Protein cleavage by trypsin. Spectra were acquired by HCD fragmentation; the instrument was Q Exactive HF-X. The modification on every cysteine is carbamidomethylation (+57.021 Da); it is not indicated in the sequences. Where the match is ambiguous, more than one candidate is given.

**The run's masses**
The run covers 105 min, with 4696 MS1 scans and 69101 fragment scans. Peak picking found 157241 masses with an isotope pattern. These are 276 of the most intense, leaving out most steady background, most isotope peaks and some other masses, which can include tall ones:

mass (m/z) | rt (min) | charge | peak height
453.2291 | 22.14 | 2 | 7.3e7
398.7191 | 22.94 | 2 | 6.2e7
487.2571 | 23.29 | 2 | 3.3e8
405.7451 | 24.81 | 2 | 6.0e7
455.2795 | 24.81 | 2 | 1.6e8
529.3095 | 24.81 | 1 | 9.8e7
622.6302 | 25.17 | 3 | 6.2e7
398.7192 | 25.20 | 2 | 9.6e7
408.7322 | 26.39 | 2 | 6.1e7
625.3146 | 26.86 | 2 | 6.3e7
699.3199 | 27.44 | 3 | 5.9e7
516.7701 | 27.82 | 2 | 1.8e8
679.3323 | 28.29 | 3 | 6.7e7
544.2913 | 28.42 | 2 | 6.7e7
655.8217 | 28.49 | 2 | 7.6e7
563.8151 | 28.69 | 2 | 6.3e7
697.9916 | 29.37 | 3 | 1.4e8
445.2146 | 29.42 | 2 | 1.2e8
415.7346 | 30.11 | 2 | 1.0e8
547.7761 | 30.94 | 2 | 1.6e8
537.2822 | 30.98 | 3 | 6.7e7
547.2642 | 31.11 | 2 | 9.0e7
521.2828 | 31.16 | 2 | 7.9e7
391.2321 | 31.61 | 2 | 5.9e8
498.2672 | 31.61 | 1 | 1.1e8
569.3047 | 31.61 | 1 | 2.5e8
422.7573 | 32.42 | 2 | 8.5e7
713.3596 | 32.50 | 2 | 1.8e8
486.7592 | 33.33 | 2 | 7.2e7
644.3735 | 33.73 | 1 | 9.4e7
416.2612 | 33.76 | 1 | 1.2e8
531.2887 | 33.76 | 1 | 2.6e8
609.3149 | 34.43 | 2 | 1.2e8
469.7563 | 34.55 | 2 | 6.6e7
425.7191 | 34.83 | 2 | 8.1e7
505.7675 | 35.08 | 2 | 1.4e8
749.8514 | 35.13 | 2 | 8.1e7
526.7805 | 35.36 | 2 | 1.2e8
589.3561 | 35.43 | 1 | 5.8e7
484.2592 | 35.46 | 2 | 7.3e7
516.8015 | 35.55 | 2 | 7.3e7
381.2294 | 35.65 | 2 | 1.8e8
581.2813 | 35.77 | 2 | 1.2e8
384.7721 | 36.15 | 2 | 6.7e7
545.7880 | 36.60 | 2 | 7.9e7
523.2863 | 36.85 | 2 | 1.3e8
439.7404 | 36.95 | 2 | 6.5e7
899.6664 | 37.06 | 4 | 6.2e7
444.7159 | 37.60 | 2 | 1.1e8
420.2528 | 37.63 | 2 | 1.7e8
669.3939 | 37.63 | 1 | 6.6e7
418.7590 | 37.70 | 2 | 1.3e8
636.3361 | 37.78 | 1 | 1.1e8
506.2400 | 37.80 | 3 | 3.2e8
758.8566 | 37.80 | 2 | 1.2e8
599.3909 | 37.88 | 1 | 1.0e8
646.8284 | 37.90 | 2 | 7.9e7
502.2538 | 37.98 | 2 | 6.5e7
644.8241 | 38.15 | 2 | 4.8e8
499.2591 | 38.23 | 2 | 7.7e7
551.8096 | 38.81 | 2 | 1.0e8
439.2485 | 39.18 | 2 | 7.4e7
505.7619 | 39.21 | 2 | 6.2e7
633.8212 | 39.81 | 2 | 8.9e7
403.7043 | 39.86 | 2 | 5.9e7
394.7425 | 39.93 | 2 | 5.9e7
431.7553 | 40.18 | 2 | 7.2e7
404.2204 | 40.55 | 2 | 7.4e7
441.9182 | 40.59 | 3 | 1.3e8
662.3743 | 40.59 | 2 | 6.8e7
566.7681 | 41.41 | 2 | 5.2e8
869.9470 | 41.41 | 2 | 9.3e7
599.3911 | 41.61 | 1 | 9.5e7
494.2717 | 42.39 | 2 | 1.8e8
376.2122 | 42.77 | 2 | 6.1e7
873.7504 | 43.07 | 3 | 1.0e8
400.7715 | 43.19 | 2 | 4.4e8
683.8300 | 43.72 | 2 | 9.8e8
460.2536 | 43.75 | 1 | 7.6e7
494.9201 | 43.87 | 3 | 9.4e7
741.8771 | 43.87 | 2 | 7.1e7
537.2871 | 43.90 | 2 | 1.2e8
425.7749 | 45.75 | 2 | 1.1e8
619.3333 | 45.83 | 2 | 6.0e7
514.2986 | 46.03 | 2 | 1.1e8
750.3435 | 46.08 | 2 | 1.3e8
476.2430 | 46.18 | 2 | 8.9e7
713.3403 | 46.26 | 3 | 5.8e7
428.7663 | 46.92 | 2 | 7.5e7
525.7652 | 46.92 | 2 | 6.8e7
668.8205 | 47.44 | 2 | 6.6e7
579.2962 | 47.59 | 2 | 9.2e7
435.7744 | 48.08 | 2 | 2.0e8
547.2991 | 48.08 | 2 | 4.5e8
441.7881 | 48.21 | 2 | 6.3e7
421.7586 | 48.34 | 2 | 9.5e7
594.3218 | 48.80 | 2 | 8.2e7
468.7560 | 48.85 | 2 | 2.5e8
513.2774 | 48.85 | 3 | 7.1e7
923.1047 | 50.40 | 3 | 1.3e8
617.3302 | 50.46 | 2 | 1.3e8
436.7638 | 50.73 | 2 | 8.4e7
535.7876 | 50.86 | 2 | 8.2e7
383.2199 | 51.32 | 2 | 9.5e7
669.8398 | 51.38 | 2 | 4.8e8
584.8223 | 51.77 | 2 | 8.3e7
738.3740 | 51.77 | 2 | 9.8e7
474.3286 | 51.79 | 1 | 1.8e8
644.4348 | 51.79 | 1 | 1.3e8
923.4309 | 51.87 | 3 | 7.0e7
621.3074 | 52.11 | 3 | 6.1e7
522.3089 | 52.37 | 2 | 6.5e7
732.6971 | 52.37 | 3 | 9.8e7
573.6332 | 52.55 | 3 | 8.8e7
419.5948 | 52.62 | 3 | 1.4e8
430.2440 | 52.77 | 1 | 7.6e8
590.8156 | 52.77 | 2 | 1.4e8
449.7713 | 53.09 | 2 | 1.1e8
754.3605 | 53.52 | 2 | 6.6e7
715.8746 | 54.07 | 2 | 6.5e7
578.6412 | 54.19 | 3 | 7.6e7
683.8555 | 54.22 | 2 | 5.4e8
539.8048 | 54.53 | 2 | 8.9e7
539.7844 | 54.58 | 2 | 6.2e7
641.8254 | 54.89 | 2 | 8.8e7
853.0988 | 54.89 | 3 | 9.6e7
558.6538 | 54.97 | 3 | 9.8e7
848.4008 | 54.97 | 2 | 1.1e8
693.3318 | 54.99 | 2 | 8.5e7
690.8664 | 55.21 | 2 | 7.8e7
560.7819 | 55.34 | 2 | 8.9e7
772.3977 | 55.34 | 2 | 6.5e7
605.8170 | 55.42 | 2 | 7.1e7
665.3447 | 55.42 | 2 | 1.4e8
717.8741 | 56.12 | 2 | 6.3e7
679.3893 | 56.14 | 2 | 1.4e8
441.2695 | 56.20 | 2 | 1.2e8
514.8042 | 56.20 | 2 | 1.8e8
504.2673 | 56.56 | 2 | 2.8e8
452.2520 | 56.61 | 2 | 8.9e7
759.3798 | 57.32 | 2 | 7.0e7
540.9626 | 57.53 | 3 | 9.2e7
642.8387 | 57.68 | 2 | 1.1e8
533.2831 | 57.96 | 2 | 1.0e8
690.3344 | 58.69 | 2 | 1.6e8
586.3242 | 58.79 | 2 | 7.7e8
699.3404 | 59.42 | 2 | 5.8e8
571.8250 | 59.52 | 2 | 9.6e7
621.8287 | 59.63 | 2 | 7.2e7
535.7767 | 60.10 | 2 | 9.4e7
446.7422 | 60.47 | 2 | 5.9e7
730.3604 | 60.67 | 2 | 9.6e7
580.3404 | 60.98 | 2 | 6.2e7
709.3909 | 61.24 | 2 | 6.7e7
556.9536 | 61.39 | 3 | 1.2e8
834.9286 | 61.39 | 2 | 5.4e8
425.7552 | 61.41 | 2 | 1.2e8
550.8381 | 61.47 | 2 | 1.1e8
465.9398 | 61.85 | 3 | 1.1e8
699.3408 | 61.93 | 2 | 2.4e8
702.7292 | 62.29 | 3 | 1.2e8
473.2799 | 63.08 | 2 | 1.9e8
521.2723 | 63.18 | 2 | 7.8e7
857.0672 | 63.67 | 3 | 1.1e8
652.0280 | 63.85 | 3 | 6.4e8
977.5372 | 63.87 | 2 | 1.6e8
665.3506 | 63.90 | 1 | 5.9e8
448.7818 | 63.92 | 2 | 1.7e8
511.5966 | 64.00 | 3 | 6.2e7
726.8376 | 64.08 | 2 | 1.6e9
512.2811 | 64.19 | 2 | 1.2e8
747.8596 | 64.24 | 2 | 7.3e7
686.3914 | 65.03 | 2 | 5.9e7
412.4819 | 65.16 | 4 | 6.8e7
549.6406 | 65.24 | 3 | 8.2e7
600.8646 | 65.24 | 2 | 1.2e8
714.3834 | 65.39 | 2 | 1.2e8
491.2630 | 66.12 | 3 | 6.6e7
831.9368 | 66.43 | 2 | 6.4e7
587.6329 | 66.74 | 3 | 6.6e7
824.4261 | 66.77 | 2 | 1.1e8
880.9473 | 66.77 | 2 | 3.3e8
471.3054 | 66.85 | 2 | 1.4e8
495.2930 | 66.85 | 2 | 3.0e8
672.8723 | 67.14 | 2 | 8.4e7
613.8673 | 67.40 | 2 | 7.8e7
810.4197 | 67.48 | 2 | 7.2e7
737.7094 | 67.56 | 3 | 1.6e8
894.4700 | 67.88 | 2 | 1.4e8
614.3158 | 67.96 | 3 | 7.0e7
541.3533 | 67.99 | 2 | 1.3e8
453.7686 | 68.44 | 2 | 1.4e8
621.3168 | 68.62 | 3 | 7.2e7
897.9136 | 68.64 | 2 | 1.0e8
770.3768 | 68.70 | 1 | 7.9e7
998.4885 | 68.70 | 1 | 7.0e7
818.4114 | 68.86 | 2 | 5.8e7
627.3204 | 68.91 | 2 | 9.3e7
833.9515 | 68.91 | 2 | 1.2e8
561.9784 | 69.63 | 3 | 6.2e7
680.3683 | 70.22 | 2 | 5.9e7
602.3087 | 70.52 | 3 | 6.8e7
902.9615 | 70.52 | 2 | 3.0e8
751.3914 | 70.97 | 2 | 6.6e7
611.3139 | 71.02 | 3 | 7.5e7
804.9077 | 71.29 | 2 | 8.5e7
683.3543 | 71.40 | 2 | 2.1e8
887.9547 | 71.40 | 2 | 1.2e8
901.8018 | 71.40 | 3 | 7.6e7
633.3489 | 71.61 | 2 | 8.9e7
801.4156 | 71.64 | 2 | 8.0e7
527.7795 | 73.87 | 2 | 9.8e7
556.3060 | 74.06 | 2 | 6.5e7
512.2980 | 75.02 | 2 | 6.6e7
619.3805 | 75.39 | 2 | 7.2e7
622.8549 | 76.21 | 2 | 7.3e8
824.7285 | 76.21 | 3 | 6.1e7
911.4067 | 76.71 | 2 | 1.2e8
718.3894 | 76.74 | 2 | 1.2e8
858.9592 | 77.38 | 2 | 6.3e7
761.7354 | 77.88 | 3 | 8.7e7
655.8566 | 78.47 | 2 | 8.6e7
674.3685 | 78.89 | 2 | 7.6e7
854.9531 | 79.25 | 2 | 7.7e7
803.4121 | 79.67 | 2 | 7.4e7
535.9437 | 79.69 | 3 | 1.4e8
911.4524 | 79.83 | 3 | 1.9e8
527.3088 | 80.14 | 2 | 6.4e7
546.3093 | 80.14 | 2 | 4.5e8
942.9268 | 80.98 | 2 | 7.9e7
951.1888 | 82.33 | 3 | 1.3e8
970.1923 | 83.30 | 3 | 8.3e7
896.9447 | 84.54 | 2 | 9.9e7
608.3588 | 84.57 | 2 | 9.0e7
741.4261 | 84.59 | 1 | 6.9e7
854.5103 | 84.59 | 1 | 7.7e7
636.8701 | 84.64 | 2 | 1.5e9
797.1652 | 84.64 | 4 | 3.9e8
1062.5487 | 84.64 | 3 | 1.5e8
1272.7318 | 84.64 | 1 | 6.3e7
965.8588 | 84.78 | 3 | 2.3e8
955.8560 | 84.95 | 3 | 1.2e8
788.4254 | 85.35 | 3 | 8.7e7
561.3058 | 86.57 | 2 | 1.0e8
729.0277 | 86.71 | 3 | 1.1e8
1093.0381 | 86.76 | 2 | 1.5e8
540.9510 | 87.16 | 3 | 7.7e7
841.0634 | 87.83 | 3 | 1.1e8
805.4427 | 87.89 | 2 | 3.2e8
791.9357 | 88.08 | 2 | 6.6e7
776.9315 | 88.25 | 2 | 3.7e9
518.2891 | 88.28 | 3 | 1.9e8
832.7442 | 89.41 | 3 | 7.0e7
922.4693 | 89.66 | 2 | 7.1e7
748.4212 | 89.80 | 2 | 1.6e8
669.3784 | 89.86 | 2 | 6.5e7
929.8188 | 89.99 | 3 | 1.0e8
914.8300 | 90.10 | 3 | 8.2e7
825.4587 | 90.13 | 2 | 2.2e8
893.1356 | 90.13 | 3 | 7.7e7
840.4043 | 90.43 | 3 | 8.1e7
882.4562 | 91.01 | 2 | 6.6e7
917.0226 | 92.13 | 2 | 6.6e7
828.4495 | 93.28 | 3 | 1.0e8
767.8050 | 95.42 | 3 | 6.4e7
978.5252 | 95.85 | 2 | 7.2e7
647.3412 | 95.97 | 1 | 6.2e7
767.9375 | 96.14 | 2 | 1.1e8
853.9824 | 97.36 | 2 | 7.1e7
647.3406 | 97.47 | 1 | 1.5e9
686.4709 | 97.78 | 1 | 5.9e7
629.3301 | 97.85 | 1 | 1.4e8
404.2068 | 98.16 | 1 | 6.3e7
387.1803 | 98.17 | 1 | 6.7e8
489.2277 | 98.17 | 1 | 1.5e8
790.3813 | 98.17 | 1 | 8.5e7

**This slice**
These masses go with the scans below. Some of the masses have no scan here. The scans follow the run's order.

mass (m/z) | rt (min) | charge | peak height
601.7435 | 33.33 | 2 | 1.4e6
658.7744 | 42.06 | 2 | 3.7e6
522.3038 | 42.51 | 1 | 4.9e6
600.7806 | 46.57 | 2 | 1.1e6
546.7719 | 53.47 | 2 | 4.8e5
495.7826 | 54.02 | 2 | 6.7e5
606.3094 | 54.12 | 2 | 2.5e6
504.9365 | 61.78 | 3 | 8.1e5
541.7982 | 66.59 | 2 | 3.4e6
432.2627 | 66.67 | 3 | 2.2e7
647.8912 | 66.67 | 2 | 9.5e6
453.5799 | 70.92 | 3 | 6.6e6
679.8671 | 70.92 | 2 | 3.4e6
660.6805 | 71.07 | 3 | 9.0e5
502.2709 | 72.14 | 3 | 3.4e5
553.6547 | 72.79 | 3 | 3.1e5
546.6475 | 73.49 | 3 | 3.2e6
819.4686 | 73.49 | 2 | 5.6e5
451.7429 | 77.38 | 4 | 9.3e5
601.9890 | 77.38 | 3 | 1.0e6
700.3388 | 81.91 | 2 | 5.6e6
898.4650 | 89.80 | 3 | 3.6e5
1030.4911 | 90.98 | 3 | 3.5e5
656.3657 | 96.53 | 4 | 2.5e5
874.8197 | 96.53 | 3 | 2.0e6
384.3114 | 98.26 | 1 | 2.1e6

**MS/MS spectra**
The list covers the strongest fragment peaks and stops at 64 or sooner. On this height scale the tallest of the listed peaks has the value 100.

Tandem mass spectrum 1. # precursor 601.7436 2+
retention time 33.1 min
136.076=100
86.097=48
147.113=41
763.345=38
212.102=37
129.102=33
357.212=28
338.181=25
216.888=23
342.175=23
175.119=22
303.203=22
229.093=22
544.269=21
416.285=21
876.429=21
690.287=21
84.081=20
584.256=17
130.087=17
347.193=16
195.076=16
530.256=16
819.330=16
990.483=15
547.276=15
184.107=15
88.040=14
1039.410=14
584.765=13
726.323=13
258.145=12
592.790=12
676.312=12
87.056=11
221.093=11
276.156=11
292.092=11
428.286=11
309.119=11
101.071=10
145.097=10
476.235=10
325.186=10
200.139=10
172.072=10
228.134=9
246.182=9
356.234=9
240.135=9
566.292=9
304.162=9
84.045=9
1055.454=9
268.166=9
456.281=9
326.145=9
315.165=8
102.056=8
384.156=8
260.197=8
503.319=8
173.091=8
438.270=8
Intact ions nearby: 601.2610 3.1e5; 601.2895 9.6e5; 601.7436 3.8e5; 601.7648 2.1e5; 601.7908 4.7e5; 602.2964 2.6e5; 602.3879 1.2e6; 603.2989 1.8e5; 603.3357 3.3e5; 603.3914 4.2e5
Marked peaks: y1 175.119 | y2 304.162 | y4 530.256 | y5 690.287 | y6 819.330 | y8 1039.410 | b2 221.093 | b3 384.156 | imm E-H2O 84.045 | imm E 102.056 | imm Y 136.076
Interpretation: YGYECPEER, 0.99

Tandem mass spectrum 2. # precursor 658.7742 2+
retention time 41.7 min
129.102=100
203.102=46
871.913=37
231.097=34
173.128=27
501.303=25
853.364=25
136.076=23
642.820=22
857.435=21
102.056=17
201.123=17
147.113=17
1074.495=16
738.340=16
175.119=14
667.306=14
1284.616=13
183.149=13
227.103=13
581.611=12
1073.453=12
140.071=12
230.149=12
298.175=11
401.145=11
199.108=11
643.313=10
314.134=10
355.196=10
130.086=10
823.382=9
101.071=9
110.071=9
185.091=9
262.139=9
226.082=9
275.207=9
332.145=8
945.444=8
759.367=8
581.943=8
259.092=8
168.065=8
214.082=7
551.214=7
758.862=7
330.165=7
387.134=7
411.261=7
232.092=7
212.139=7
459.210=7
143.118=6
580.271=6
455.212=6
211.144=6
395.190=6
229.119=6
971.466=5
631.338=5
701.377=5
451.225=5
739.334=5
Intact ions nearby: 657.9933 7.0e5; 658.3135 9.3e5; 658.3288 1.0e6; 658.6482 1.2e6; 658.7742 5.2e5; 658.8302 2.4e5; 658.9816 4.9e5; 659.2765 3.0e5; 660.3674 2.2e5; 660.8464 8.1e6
Marked peaks: y1 175.119 | y3 451.225 | y4 580.271 | y5 667.306 | y6 738.340 | y7 853.364 | y9 1073.453 | b2-H2O 226.082 | a1 102.056 | imm Y 136.076
Interpretation: ENGYDASEFER, 0.99
Probably mixed in: TETVEEPIEDEAEPEKK (3+), giving y1 147.113 | b2 231.097 | y2 275.207 | b3 332.145 | y4 501.303 | y6 701.377 | y8 945.444 | y9 1074.495

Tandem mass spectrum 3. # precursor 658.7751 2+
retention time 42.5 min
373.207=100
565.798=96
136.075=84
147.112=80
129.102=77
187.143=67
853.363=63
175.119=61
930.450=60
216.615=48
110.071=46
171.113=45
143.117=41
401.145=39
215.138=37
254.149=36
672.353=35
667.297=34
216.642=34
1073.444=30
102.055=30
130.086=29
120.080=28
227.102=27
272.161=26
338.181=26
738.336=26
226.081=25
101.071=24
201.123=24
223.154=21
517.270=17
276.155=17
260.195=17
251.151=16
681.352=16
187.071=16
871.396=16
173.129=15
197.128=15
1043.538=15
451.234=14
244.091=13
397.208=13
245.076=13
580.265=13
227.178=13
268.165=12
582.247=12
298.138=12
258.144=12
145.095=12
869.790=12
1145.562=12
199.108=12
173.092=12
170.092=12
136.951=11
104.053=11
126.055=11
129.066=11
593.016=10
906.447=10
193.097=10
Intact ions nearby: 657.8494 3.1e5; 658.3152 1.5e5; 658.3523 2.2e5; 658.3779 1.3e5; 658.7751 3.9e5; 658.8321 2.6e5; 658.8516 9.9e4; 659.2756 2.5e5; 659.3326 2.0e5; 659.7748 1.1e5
Same precursor as scan 2. The peaks in common include scan 2's y1, y3, y4, y5, y6, y7 and y9.
Marked peaks: y1 175.119 | y3 451.234 | y4 580.265 | y5 667.297 | y6 738.336 | y7 853.363 | y9 1073.444 | b2 244.091 | b2-H2O 226.081 | a1 102.055 | imm F 120.080 | imm Y 136.075
Interpretation: ENGYDASEFER, 0.99

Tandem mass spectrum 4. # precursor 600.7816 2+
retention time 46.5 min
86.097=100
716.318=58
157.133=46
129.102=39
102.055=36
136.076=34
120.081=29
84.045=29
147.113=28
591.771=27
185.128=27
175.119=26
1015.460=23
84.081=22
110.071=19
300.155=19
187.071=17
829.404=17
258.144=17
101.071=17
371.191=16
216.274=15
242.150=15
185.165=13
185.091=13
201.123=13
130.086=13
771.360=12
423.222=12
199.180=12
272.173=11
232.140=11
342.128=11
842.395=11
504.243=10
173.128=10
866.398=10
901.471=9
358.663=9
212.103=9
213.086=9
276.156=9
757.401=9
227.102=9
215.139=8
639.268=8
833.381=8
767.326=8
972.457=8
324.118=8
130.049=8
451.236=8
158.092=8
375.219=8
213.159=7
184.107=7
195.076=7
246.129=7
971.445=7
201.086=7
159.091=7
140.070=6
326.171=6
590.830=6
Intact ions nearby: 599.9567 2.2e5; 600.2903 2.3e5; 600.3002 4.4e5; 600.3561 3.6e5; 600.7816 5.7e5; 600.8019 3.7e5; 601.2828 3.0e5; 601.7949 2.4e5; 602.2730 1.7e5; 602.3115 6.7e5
Marked peaks: y1 147.113 | y2 276.156 | y3 423.222 | y6 771.360 | y7 842.395 | y8 971.445 | y1-H2O 129.102 | y1-NH3 130.086 | y2-H2O 258.144 | b2-H2O 212.103 | b2-NH3 213.086 | b3-NH3 342.128 | a1 101.071 | parent-H2O++ 591.771 | imm E-H2O 84.045 | imm K-NH3 84.081 | imm E 102.055 | imm F 120.081
Interpretation: QTEANSFFEK, 0.99

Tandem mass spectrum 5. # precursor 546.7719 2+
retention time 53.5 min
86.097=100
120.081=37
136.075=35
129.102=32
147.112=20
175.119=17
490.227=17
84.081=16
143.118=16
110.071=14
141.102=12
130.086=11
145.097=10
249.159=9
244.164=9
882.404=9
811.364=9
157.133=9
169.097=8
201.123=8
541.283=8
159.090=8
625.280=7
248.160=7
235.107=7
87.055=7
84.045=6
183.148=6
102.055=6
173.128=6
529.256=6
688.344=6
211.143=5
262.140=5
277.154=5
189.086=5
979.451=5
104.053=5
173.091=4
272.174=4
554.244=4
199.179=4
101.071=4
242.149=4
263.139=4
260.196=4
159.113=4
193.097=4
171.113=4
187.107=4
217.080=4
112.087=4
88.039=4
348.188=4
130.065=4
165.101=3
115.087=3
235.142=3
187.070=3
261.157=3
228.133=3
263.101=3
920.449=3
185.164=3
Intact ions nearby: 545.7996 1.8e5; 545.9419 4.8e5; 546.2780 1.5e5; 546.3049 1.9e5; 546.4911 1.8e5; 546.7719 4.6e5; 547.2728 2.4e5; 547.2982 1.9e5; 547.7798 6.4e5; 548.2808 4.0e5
Marked peaks: y1 147.112 | y2 262.140 | y4 554.244 | y5 625.280 | y6 811.364 | y7 882.404 | y8 979.451 | y8++ 490.227 | b2 211.143 | y1-H2O 129.102 | y1-NH3 130.086 | a2 183.148 | internal PA-CO 141.102 | internal PA 169.097 | internal AY 235.107 | imm E-H2O 84.045 | imm K-NH3 84.081 | imm L/I 86.097 | imm D 88.039 | imm E 102.055 | imm Y 136.075 | imm W 159.090
Interpretation: LPAWAYEDK, 0.98

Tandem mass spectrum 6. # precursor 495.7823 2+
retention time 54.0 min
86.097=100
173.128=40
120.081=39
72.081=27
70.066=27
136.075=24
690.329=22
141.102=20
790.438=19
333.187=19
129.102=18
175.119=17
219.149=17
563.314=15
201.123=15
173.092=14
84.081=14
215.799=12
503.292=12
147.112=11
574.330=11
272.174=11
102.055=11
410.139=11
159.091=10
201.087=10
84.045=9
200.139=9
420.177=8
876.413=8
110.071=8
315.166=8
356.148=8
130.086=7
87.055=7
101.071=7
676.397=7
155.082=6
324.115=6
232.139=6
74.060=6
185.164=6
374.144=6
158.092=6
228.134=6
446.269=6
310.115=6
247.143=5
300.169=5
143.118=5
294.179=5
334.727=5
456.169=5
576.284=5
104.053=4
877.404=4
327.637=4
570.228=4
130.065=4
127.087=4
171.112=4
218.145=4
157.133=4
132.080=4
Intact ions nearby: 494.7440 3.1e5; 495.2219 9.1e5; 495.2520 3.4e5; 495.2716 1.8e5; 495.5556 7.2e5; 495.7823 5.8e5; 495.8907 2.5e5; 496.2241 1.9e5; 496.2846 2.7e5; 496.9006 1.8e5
Marked peaks: y1 175.119 | y5 563.314 | y6 676.397 | b3 315.166 | y1-NH3 158.092 | imm T 74.060 | imm E-H2O 84.045 | imm K-NH3 84.081 | imm L/I 86.097 | imm E 102.055
Interpretation: KGEISISTR, 0.40; else SINLSLSTR, 0.20
More than one sequence is compatible with the scan.

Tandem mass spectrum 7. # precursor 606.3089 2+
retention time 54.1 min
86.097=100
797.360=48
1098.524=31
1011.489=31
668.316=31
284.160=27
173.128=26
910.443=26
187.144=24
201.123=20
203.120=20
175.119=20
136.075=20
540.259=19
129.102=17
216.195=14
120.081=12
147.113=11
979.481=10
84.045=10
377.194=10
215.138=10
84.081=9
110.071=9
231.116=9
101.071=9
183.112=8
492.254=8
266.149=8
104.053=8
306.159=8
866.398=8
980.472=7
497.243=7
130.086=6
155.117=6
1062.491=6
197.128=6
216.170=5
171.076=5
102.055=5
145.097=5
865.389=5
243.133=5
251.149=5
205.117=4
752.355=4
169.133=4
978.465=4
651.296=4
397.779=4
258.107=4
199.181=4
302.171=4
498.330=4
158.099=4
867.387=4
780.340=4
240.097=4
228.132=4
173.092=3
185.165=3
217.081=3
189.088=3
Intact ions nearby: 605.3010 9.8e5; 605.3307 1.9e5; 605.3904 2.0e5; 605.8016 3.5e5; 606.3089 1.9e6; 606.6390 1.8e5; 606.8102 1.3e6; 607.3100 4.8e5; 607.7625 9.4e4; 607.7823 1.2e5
Marked peaks: y1 175.119 | y2 306.159 | y3 377.194 | y4 540.259 | y5 668.316 | y6 797.360 | y7 910.443 | y8 1011.489 | y9 1098.524 | b2 201.123 | b3 302.171 | y5-NH3 651.296 | y6-NH3 780.340 | y8-H2O++ 497.243 | b2-H2O 183.112 | b3-H2O 284.160 | a2 173.128 | internal ST-H2O 171.076 | internal TL-CO 187.144 | internal ST 189.088 | internal TL-H2O 197.128 | internal TL 215.138 | internal EQ-H2O 240.097 | internal LE 243.133 | internal EQ 258.107 | imm E-H2O 84.045 | imm L/I 86.097 | imm Q 101.071 | imm E 102.055 | imm M 104.053 | imm Y 136.075
Interpretation: ISTLEQYAMR, 0.99

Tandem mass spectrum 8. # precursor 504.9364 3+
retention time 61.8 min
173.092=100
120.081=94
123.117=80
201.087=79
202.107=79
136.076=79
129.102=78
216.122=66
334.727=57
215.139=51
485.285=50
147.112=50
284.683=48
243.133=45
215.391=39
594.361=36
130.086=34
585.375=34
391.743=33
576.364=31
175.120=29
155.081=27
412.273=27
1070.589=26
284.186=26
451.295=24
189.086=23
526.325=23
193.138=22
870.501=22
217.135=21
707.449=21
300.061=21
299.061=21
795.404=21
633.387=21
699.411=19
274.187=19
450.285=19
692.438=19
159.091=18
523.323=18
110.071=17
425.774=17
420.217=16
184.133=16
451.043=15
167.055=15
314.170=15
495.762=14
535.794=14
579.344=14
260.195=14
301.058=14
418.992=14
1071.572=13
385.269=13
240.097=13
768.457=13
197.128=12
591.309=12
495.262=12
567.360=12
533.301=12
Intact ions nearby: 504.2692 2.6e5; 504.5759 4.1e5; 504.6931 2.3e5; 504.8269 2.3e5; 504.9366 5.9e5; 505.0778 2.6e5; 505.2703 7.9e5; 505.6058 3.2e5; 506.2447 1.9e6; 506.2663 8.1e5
Marked peaks: y1 147.112 | y4 523.323 | y5 594.361 | y6 707.449 | y7 870.501 | y9 1070.589 | y9++ 535.794 | b2 201.087 | b3 314.170 | y1-H2O 129.102 | y1-NH3 130.086 | y10-H2O++ 591.309 | a2 173.092 | imm F 120.081 | imm Y 136.076
Interpretation: AELEAEYLATFKK, 0.99

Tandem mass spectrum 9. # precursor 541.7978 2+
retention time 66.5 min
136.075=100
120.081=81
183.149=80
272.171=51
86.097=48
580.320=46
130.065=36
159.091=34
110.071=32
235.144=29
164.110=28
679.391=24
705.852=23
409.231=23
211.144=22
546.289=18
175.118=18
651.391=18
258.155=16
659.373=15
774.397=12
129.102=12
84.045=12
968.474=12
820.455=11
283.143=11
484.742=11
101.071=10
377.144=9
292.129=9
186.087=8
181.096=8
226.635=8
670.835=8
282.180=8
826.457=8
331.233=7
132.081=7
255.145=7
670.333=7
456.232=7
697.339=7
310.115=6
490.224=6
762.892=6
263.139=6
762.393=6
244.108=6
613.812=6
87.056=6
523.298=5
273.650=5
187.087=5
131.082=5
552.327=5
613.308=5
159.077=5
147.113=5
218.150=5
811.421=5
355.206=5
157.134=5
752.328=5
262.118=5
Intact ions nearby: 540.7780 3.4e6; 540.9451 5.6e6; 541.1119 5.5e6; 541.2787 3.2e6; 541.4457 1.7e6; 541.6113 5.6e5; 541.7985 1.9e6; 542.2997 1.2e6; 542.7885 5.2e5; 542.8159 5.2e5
Marked peaks: y1 147.113 | y2 218.150 | y3 331.233 | y7 820.455 | b2 263.139 | y1-H2O 129.102 | a2 235.144 | internal NFD 377.144 | imm L/I 86.097 | imm N 87.056 | imm F 120.081 | imm Y 136.075
Interpretation: VYNFDIIAK, 0.95
Probably mixed in: RTPPAGVFYQGWSATPIANGSLGHDIHHPR (6+), giving y1 175.118 | b2 258.155 | y2 272.171 | b3 355.206 | y3 409.231 | b5 523.298 | y4 546.289 | b6 580.320 | y5 659.373 | b7 679.391 | y6 774.397 | b8 826.457 | y8 968.474

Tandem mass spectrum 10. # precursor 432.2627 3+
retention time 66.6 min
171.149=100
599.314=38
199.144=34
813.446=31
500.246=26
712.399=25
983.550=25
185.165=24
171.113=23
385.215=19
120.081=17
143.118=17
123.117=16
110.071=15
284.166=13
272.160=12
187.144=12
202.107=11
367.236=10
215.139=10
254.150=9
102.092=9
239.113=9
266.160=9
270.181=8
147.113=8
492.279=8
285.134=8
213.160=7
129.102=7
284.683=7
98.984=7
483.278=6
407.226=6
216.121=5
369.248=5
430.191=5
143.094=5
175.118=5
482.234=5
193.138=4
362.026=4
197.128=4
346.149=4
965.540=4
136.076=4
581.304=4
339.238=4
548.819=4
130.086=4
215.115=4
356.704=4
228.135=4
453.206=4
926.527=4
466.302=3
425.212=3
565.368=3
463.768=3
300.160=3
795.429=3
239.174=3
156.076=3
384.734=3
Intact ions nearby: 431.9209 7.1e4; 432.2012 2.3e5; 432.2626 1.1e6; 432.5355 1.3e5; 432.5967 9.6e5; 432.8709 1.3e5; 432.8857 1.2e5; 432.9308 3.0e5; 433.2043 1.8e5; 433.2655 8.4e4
Marked peaks: y1 147.113 | y3 385.215 | y4 500.246 | y5 599.314 | y5++ 300.160 | y6 712.399 | y6++ 356.704 | y7 813.446 | y7++ 407.226 | y8 926.527 | y8++ 463.768 | y9 983.550 | y9++ 492.279 | y10++ 548.819 | b2 199.144 | b4 369.248 | y1-H2O 129.102 | y1-NH3 130.086 | y2-H2O 266.160 | y4-H2O 482.234 | y5-H2O 581.304 | y7-H2O 795.429 | y9-H2O 965.540 | y9-H2O++ 483.278 | b6-H2O 565.368 | a2 171.149 | internal IG-CO 143.118 | internal IG 171.113 | internal VI-CO 185.165 | internal LT-CO 187.144 | internal LT-H2O 197.128 | internal VI 213.160 | internal LT 215.139 | internal TH 239.113 | internal GLT-H2O 254.150 | internal VIG 270.181 | internal GLT 272.160 | internal VDTH 453.206 | imm H 110.071
Interpretation: VVIGLTLVDTHK, 0.99

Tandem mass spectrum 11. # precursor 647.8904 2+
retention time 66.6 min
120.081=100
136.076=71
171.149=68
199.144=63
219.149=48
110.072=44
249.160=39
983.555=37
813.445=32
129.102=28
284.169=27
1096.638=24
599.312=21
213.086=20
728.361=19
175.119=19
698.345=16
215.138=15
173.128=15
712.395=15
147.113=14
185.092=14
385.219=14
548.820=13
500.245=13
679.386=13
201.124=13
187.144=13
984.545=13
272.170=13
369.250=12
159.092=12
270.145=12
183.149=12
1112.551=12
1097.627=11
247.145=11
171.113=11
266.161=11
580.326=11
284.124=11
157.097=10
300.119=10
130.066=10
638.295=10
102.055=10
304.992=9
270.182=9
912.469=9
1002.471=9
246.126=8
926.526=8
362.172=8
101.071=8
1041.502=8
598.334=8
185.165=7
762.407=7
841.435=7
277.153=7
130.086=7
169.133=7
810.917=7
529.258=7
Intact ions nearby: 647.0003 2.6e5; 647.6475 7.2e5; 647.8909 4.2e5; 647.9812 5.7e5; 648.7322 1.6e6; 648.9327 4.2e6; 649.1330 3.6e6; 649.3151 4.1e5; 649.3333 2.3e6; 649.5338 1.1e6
Same neutral mass as scan 10, at another charge and at about the same time. The peaks in common include that scan's y3, y4, y5, y6, y7, y8, y9 and y10++.
Marked peaks: y1 147.113 | y2 284.169 | y3 385.219 | y4 500.245 | y5 599.312 | y6 712.395 | y7 813.445 | y8 926.526 | y9 983.555 | y10 1096.638 | y10++ 548.820 | b2 199.144 | b4 369.250 | y1-H2O 129.102 | y1-NH3 130.086 | y2-H2O 266.161 | a2 171.149 | internal VIG 270.182 | imm H 110.072
Interpretation: VVIGLTLVDTHK, 0.99

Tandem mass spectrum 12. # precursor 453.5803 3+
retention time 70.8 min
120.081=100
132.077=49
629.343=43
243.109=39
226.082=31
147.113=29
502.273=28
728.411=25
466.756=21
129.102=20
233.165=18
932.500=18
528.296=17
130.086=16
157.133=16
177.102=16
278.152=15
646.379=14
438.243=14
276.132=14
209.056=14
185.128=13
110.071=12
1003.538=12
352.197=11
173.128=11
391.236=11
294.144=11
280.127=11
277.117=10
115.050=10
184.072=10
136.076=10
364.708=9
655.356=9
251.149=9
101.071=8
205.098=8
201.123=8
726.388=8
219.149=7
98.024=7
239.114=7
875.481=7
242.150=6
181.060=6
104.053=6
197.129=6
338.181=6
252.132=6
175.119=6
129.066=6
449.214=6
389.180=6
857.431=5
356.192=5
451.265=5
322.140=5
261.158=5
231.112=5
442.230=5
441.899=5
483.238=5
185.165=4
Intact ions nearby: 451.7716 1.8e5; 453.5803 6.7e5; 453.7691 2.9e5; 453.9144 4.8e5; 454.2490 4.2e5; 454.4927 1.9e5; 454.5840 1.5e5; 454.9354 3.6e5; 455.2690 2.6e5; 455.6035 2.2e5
Marked peaks: y1 147.113 | y2 278.152 | y3 391.236 | y4 528.296 | y5 629.343 | y6 728.411 | y6++ 364.708 | y7 875.481 | y7++ 438.243 | y8 932.500 | y8++ 466.756 | y9 1003.538 | y9++ 502.273 | b2 243.109 | b3 356.192 | y1-H2O 129.102 | y1-NH3 130.086 | b2-NH3 226.082 | b3-H2O 338.181 | internal AG 129.066 | internal IA-CO 157.133 | internal VT-CO 173.128 | internal GF-CO 177.102 | internal IA 185.128 | internal VT 201.123 | internal GF 205.098 | internal TH 239.114 | internal QI 242.150 | internal HL 251.149 | internal AGF 276.132 | internal THL 352.197 | internal VTHL 451.265 | internal THLM 483.238 | imm Q 101.071 | imm M 104.053 | imm H 110.071 | imm F 120.081
Interpretation: NQIAGFVTHLMK, 0.99

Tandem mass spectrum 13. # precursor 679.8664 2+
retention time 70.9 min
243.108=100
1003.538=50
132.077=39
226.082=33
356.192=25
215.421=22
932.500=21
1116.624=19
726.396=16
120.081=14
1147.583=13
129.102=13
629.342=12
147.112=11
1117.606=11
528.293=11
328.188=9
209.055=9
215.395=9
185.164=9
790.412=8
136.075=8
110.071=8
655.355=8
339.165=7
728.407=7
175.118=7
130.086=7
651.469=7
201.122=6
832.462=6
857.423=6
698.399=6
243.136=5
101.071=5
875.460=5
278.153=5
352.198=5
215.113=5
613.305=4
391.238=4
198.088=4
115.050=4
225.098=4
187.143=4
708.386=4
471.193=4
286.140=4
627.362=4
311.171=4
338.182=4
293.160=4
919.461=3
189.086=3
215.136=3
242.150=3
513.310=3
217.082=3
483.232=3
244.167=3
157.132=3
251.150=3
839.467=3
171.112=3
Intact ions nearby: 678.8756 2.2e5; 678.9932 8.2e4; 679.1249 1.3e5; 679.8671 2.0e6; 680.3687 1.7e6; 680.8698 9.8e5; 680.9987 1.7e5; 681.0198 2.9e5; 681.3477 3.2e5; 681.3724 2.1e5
Same neutral mass as scan 12, at another charge and at about the same time. Shared peaks include scan 12's y1, y2, y3, y4, y5, y6, y8 and y9.
Marked peaks: y1 147.112 | y2 278.153 | y3 391.238 | y4 528.293 | y5 629.342 | y6 728.407 | y8 932.500 | y9 1003.538 | y10 1116.624 | b2 243.108 | b3 356.192 | y1-H2O 129.102 | y1-NH3 130.086 | b2-H2O 225.098 | b2-NH3 226.082 | b3-H2O 338.182 | b3-NH3 339.165 | b6-H2O 613.305 | a2 215.113 | internal VT 201.122 | internal QI 242.150 | internal HL 251.150 | internal THL 352.198 | imm Q 101.071 | imm H 110.071 | imm F 120.081
Interpretation: NQIAGFVTHLMK, 0.99

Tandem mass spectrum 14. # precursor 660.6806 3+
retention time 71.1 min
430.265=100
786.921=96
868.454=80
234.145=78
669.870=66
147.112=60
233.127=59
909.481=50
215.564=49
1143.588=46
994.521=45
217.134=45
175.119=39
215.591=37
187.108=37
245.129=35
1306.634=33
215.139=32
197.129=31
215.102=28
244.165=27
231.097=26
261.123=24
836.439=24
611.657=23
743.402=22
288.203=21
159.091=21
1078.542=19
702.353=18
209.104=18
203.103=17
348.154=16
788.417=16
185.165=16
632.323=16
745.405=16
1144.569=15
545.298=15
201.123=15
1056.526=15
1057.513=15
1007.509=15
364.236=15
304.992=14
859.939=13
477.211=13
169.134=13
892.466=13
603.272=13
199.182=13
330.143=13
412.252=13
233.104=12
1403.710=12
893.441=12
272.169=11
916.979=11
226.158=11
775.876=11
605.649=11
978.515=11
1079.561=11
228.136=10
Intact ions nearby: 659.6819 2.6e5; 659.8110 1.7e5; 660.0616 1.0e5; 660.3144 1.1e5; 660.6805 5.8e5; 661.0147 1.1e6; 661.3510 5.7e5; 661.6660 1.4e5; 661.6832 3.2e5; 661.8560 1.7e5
Marked peaks: y1 147.112 | y2 234.145 | y4 430.265 | y5 545.298 | y7 745.405 | y13++ 669.870 | y14++ 743.402 | y15++ 786.921 | y16++ 868.454 | y17++ 916.979 | y17+++ 611.657 | b2 245.129 | b8 994.521 | b14++ 775.876 | y4-H2O 412.252 | y16-NH3++ 859.939 | b4-H2O 477.211 | a2 217.134 | internal PV-CO 169.134 | internal VS 187.108 | internal PV 197.129 | internal SI 201.123 | internal PY-CO 233.127 | internal PY 261.123 | internal PYS-H2O 330.143 | internal PYS 348.154
Interpretation: FPYSFPVRPGSSIDPVSK, 0.99

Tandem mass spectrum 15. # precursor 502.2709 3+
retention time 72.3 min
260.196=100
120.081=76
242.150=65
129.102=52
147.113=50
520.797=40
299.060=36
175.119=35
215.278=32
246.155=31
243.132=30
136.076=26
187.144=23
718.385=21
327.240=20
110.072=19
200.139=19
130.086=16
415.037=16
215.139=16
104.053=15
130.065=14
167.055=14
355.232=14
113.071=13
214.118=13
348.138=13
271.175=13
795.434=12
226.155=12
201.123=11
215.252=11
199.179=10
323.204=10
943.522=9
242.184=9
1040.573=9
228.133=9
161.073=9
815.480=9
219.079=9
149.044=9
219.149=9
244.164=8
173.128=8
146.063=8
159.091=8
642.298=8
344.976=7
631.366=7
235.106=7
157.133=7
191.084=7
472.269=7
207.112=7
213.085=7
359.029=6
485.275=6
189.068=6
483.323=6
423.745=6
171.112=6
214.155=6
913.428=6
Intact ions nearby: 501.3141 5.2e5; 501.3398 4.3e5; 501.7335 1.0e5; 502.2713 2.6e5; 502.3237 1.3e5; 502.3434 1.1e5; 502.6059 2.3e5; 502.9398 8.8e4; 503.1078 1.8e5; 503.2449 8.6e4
Marked peaks: y1 175.119 | y2 246.155 | y6 718.385 | y7++ 423.745 | y8 943.522 | y8++ 472.269 | y9 1040.573 | y9++ 520.797 | b2 219.079 | b3-H2O 348.138 | a2 191.084 | internal PPK 323.204 | imm M 104.053 | imm F 120.081
Interpretation: MSFVPPKPLFDAR, 0.99

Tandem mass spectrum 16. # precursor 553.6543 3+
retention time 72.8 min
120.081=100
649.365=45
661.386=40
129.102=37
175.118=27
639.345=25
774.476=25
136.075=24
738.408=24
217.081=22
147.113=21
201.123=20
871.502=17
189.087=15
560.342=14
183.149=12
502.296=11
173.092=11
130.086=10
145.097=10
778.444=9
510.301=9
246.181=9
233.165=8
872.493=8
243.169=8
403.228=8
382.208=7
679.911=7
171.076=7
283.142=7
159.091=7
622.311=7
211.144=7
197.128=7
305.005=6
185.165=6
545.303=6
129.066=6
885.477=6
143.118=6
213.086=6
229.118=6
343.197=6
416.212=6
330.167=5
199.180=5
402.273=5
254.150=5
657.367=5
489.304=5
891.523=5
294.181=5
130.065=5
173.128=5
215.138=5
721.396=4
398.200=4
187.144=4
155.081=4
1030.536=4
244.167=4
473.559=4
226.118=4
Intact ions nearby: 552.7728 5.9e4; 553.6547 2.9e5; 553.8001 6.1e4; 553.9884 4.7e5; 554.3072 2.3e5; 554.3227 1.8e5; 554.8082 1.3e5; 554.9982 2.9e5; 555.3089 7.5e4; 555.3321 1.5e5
Marked peaks: y1 147.113 | y2 246.181 | y3++ 173.128 | y4 402.273 | y5 489.304 | y6 560.342 | y7 661.386 | y8 774.476 | b2 229.118 | b6 639.345 | b7 738.408 | b8 885.477 | y1-H2O 129.102 | y1-NH3 130.086 | y10-NH3++ 502.296 | b5-H2O++ 254.150 | b6-NH3 622.311 | b7-NH3 721.396 | a2 201.123 | internal TA-CO 145.097 | internal TA-H2O 155.081 | internal TA 173.092 | internal IT-CO 187.144 | internal IT-H2O 197.128 | internal IT 215.138 | internal PAN 283.142 | internal SGVV 343.197 | internal PANV 382.208 | imm F 120.081
Interpretation: DIKPANVFITASGVVK, 0.99

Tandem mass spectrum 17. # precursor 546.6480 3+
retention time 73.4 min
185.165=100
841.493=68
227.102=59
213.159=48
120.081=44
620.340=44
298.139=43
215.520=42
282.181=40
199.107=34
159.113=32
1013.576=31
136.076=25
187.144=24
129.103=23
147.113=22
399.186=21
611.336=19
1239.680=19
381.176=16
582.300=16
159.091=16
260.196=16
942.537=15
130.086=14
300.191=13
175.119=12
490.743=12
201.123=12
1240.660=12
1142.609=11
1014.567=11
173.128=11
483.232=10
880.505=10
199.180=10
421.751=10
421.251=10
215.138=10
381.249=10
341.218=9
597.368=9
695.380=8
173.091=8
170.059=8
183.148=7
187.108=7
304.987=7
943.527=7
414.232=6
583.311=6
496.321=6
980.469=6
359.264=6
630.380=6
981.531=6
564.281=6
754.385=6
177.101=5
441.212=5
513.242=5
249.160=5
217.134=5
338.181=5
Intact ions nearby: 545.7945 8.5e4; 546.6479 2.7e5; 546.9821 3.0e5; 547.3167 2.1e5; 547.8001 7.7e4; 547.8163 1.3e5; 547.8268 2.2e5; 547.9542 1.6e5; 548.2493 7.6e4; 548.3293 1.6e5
Marked peaks: y1 147.113 | y2 260.196 | y3 359.264 | y5 597.368 | y7 841.493 | y7++ 421.251 | y8 942.537 | y9 1013.576 | y11 1239.680 | y11++ 620.340 | b2 213.159 | b3 300.191 | b11 1142.609 | y1-H2O 129.103 | y1-NH3 130.086 | y11-H2O++ 611.336 | b3-H2O 282.181 | b4-H2O 381.249 | a2 185.165 | internal SV-CO 159.113 | internal AT 173.091 | internal LS-CO 173.128 | internal SV 187.108 | internal TP 199.107 | internal LS 201.123 | internal PE 227.102 | internal PEA 298.139 | internal THV 338.181 | internal PEAT 399.186 | internal PFTH 483.232 | internal PFTHV 582.300 | imm F 120.081 | y7++ M+1 421.751
Interpretation: VLSVPEATPFTHVLK, 0.99

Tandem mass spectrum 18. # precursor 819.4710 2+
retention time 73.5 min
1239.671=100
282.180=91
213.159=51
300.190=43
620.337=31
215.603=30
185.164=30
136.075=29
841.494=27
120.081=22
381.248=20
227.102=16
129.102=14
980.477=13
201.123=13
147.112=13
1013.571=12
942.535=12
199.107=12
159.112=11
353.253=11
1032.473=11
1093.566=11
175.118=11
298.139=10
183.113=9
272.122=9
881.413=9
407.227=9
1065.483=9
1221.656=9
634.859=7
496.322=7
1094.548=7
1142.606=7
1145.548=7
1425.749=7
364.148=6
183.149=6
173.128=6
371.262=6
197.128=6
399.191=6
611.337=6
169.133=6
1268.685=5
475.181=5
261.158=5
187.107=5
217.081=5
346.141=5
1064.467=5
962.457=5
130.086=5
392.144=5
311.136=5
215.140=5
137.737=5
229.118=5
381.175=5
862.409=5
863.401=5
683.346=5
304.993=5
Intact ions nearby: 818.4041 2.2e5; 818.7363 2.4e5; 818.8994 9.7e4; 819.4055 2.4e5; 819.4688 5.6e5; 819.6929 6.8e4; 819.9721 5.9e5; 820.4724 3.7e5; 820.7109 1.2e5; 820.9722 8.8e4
Same neutral mass as scan 17, in a different charge state and at about the same time. Shared peaks include scan 17's b3, b11, y1, y7, y8, y9, y11 and y11++.
Marked peaks: y1 147.112 | y7 841.494 | y8 942.535 | y9 1013.571 | y11 1239.671 | y11++ 620.337 | b2 213.159 | b3 300.190 | b11 1142.606 | y1-H2O 129.102 | y1-NH3 130.086 | y11-H2O 1221.656 | y11-H2O++ 611.337 | b3-H2O 282.180 | b4-H2O 381.248 | a2 185.164 | internal SV-CO 159.112 | internal VP-CO 169.133 | internal LS-CO 173.128 | internal LS-H2O 183.113 | internal SV 187.107 | internal VP 197.128 | internal TP 199.107 | internal LS 201.123 | internal PE 227.102 | internal PEA 298.139 | imm F 120.081
Interpretation: VLSVPEATPFTHVLK, 0.99

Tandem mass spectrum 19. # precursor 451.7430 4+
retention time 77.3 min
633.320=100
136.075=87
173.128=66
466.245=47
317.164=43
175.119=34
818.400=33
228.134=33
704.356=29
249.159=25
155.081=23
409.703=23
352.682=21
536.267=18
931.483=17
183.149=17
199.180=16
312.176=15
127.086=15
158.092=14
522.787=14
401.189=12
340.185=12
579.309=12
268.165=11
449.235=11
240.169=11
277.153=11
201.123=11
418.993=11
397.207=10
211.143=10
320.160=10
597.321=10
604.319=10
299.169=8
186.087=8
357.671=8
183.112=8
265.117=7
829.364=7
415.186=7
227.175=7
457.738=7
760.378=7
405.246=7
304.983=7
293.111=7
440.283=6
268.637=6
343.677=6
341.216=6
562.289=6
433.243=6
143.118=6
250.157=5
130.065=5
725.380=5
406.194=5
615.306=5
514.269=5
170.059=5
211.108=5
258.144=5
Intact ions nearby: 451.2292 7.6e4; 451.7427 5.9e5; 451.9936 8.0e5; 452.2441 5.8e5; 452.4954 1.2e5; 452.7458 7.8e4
Marked peaks: y1 175.119 | y2 312.176 | y3 449.235 | y4 536.267 | y4++ 268.637 | y5 633.320 | y5++ 317.164 | y6 704.356 | y6++ 352.682 | y7 818.400 | y7++ 409.703 | y8 931.483 | y8++ 466.245 | y9++ 522.787 | y10++ 604.319 | y12++ 725.380 | b2 201.123 | b3 258.144 | b6 597.321 | b7 760.378 | y1-NH3 158.092 | y5-H2O 615.306 | y6-H2O++ 343.677 | y7-NH3++ 401.189 | y9-NH3++ 514.269 | b2-H2O 183.112 | b6-H2O 579.309 | a2 173.128 | internal GP-CO 127.086 | internal GP 155.081 | internal PL-CO 183.149 | internal NA 186.087 | internal IL-CO 199.180 | internal PL 211.143 | internal IL 227.175 | internal LN 228.134 | internal YI-CO 249.159 | internal EY-CO 265.117 | internal LGP 268.165 | internal YI 277.153 | internal EY 293.111 | internal LNA 299.169 | internal PLE 340.185 | internal ILN 341.216 | internal GPLE 397.207 | internal LEY 406.194 | imm Y 136.075
Interpretation: SLGPLEYILNAPSHHR, 0.99

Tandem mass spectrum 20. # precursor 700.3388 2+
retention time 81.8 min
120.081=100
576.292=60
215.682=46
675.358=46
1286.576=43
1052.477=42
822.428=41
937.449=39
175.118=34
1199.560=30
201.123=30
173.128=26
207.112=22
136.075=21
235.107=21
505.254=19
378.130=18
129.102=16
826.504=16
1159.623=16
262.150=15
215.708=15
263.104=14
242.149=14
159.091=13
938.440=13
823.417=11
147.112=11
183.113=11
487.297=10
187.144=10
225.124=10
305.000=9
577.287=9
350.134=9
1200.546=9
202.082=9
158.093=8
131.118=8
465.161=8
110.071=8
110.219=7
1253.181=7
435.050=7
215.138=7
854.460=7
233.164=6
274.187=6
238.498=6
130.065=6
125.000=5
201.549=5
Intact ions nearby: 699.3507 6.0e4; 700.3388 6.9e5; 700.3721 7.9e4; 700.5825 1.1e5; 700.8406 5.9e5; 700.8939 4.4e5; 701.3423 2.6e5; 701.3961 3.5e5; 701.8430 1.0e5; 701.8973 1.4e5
Marked peaks: y1 175.118 | y2 274.187 | y4 505.254 | y5 576.292 | y6 675.358 | y7 822.428 | y8 937.449 | y9 1052.477 | y10 1199.560 | y11 1286.576 | b2 201.123 | y1-NH3 158.093 | b2-H2O 183.113 | a2 173.128 | internal SF-CO 207.112 | internal SF 235.107 | internal FD 263.104 | internal SFD 350.134 | internal FDD 378.130 | internal SFDD 465.161 | imm F 120.081
Interpretation: ISFDDFVACAVR, 0.99

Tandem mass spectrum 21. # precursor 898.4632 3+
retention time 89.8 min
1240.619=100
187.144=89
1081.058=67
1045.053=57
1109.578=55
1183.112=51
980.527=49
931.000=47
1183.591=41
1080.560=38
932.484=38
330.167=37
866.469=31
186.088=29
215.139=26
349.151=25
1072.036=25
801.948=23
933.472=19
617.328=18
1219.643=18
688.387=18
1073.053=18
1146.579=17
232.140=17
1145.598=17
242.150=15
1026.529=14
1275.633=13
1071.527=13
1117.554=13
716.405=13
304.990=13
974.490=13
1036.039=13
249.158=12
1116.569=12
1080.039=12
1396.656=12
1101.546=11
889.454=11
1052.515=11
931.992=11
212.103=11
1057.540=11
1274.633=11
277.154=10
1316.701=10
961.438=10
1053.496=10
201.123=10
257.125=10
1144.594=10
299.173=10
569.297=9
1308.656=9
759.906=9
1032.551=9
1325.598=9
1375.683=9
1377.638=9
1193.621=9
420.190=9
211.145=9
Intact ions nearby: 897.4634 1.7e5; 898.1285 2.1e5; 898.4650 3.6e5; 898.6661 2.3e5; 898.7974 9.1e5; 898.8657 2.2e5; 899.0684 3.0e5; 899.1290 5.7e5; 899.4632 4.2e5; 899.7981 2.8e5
Marked peaks: no assignments
Interpretation: unassigned

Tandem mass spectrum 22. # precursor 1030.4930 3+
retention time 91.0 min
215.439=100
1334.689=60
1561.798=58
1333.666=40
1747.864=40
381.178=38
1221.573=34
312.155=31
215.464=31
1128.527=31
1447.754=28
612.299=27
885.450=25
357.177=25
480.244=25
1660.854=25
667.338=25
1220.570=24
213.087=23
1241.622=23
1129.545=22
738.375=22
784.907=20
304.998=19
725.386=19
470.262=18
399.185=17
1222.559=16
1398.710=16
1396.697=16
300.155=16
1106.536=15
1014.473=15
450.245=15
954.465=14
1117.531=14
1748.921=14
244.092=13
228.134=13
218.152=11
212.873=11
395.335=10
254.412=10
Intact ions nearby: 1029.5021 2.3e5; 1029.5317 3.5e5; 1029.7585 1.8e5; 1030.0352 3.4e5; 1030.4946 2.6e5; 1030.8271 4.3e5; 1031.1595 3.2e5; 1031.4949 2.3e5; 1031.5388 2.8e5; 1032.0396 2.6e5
Marked peaks: y2 218.152 | y6 667.338 | y7 738.375 | y8 885.450 | y9 1014.473 | y10 1128.527 | y11 1241.622 | b3 357.177 | b4 470.262 | y11-H2O++ 612.299
Interpretation: LENLLLSGQAENYCNEINEFASQSFAK, 0.90

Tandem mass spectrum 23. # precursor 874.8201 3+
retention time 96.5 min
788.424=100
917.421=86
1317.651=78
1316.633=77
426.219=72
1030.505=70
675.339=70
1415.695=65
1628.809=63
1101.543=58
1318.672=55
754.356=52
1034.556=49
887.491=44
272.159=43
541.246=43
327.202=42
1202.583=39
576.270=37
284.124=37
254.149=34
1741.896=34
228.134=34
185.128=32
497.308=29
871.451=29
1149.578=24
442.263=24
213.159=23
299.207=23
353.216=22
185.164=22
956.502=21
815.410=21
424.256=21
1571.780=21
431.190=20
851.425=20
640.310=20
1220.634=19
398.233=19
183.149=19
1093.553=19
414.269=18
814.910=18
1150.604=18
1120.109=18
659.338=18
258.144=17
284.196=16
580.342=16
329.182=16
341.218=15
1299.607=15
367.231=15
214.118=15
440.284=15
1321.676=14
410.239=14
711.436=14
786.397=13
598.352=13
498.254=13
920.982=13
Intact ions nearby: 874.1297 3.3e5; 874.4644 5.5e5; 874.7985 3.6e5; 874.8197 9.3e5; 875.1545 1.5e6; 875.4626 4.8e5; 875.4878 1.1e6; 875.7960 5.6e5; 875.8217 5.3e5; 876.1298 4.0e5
Marked peaks: y4 426.219 | y17 1741.896 | y17++ 871.451 | y18++ 920.982 | y19++ 956.502 | y21++ 1034.556 | b2 185.128 | b3 272.159 | b5 442.263 | b8 711.436 | b3-H2O 254.149 | b4-H2O 367.231 | b5-H2O 424.256 | a5 414.269
Interpretation: IASLGLGVAVVGGVVNTALYNVEGGHR, 0.90

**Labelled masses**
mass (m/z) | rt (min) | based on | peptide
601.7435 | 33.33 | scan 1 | YGYECPEER
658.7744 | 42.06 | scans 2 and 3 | ENGYDASEFER
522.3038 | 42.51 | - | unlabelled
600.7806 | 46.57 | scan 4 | QTEANSFFEK
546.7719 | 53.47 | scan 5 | LPAWAYEDK
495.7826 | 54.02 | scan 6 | KGEISISTR (only a guess)
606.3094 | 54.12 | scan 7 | ISTLEQYAMR
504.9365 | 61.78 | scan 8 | AELEAEYLATFKK
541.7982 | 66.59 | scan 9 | VYNFDIIAK
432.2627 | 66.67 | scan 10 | VVIGLTLVDTHK
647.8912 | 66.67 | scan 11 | VVIGLTLVDTHK
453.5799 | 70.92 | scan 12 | NQIAGFVTHLMK
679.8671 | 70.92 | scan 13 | NQIAGFVTHLMK
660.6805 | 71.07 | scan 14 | FPYSFPVRPGSSIDPVSK
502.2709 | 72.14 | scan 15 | MSFVPPKPLFDAR
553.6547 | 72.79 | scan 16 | DIKPANVFITASGVVK
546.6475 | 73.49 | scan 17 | VLSVPEATPFTHVLK
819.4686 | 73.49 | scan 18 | VLSVPEATPFTHVLK
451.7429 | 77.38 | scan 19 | SLGPLEYILNAPSHHR
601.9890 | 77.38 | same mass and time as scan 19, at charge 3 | SLGPLEYILNAPSHHR
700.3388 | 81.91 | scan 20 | ISFDDFVACAVR
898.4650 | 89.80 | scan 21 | unlabelled
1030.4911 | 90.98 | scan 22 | LENLLLSGQAENYCNEINEFASQSFAK
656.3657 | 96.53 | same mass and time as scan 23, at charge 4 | IASLGLGVAVVGGVVNTALYNVEGGHR
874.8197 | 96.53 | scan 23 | IASLGLGVAVVGGVVNTALYNVEGGHR
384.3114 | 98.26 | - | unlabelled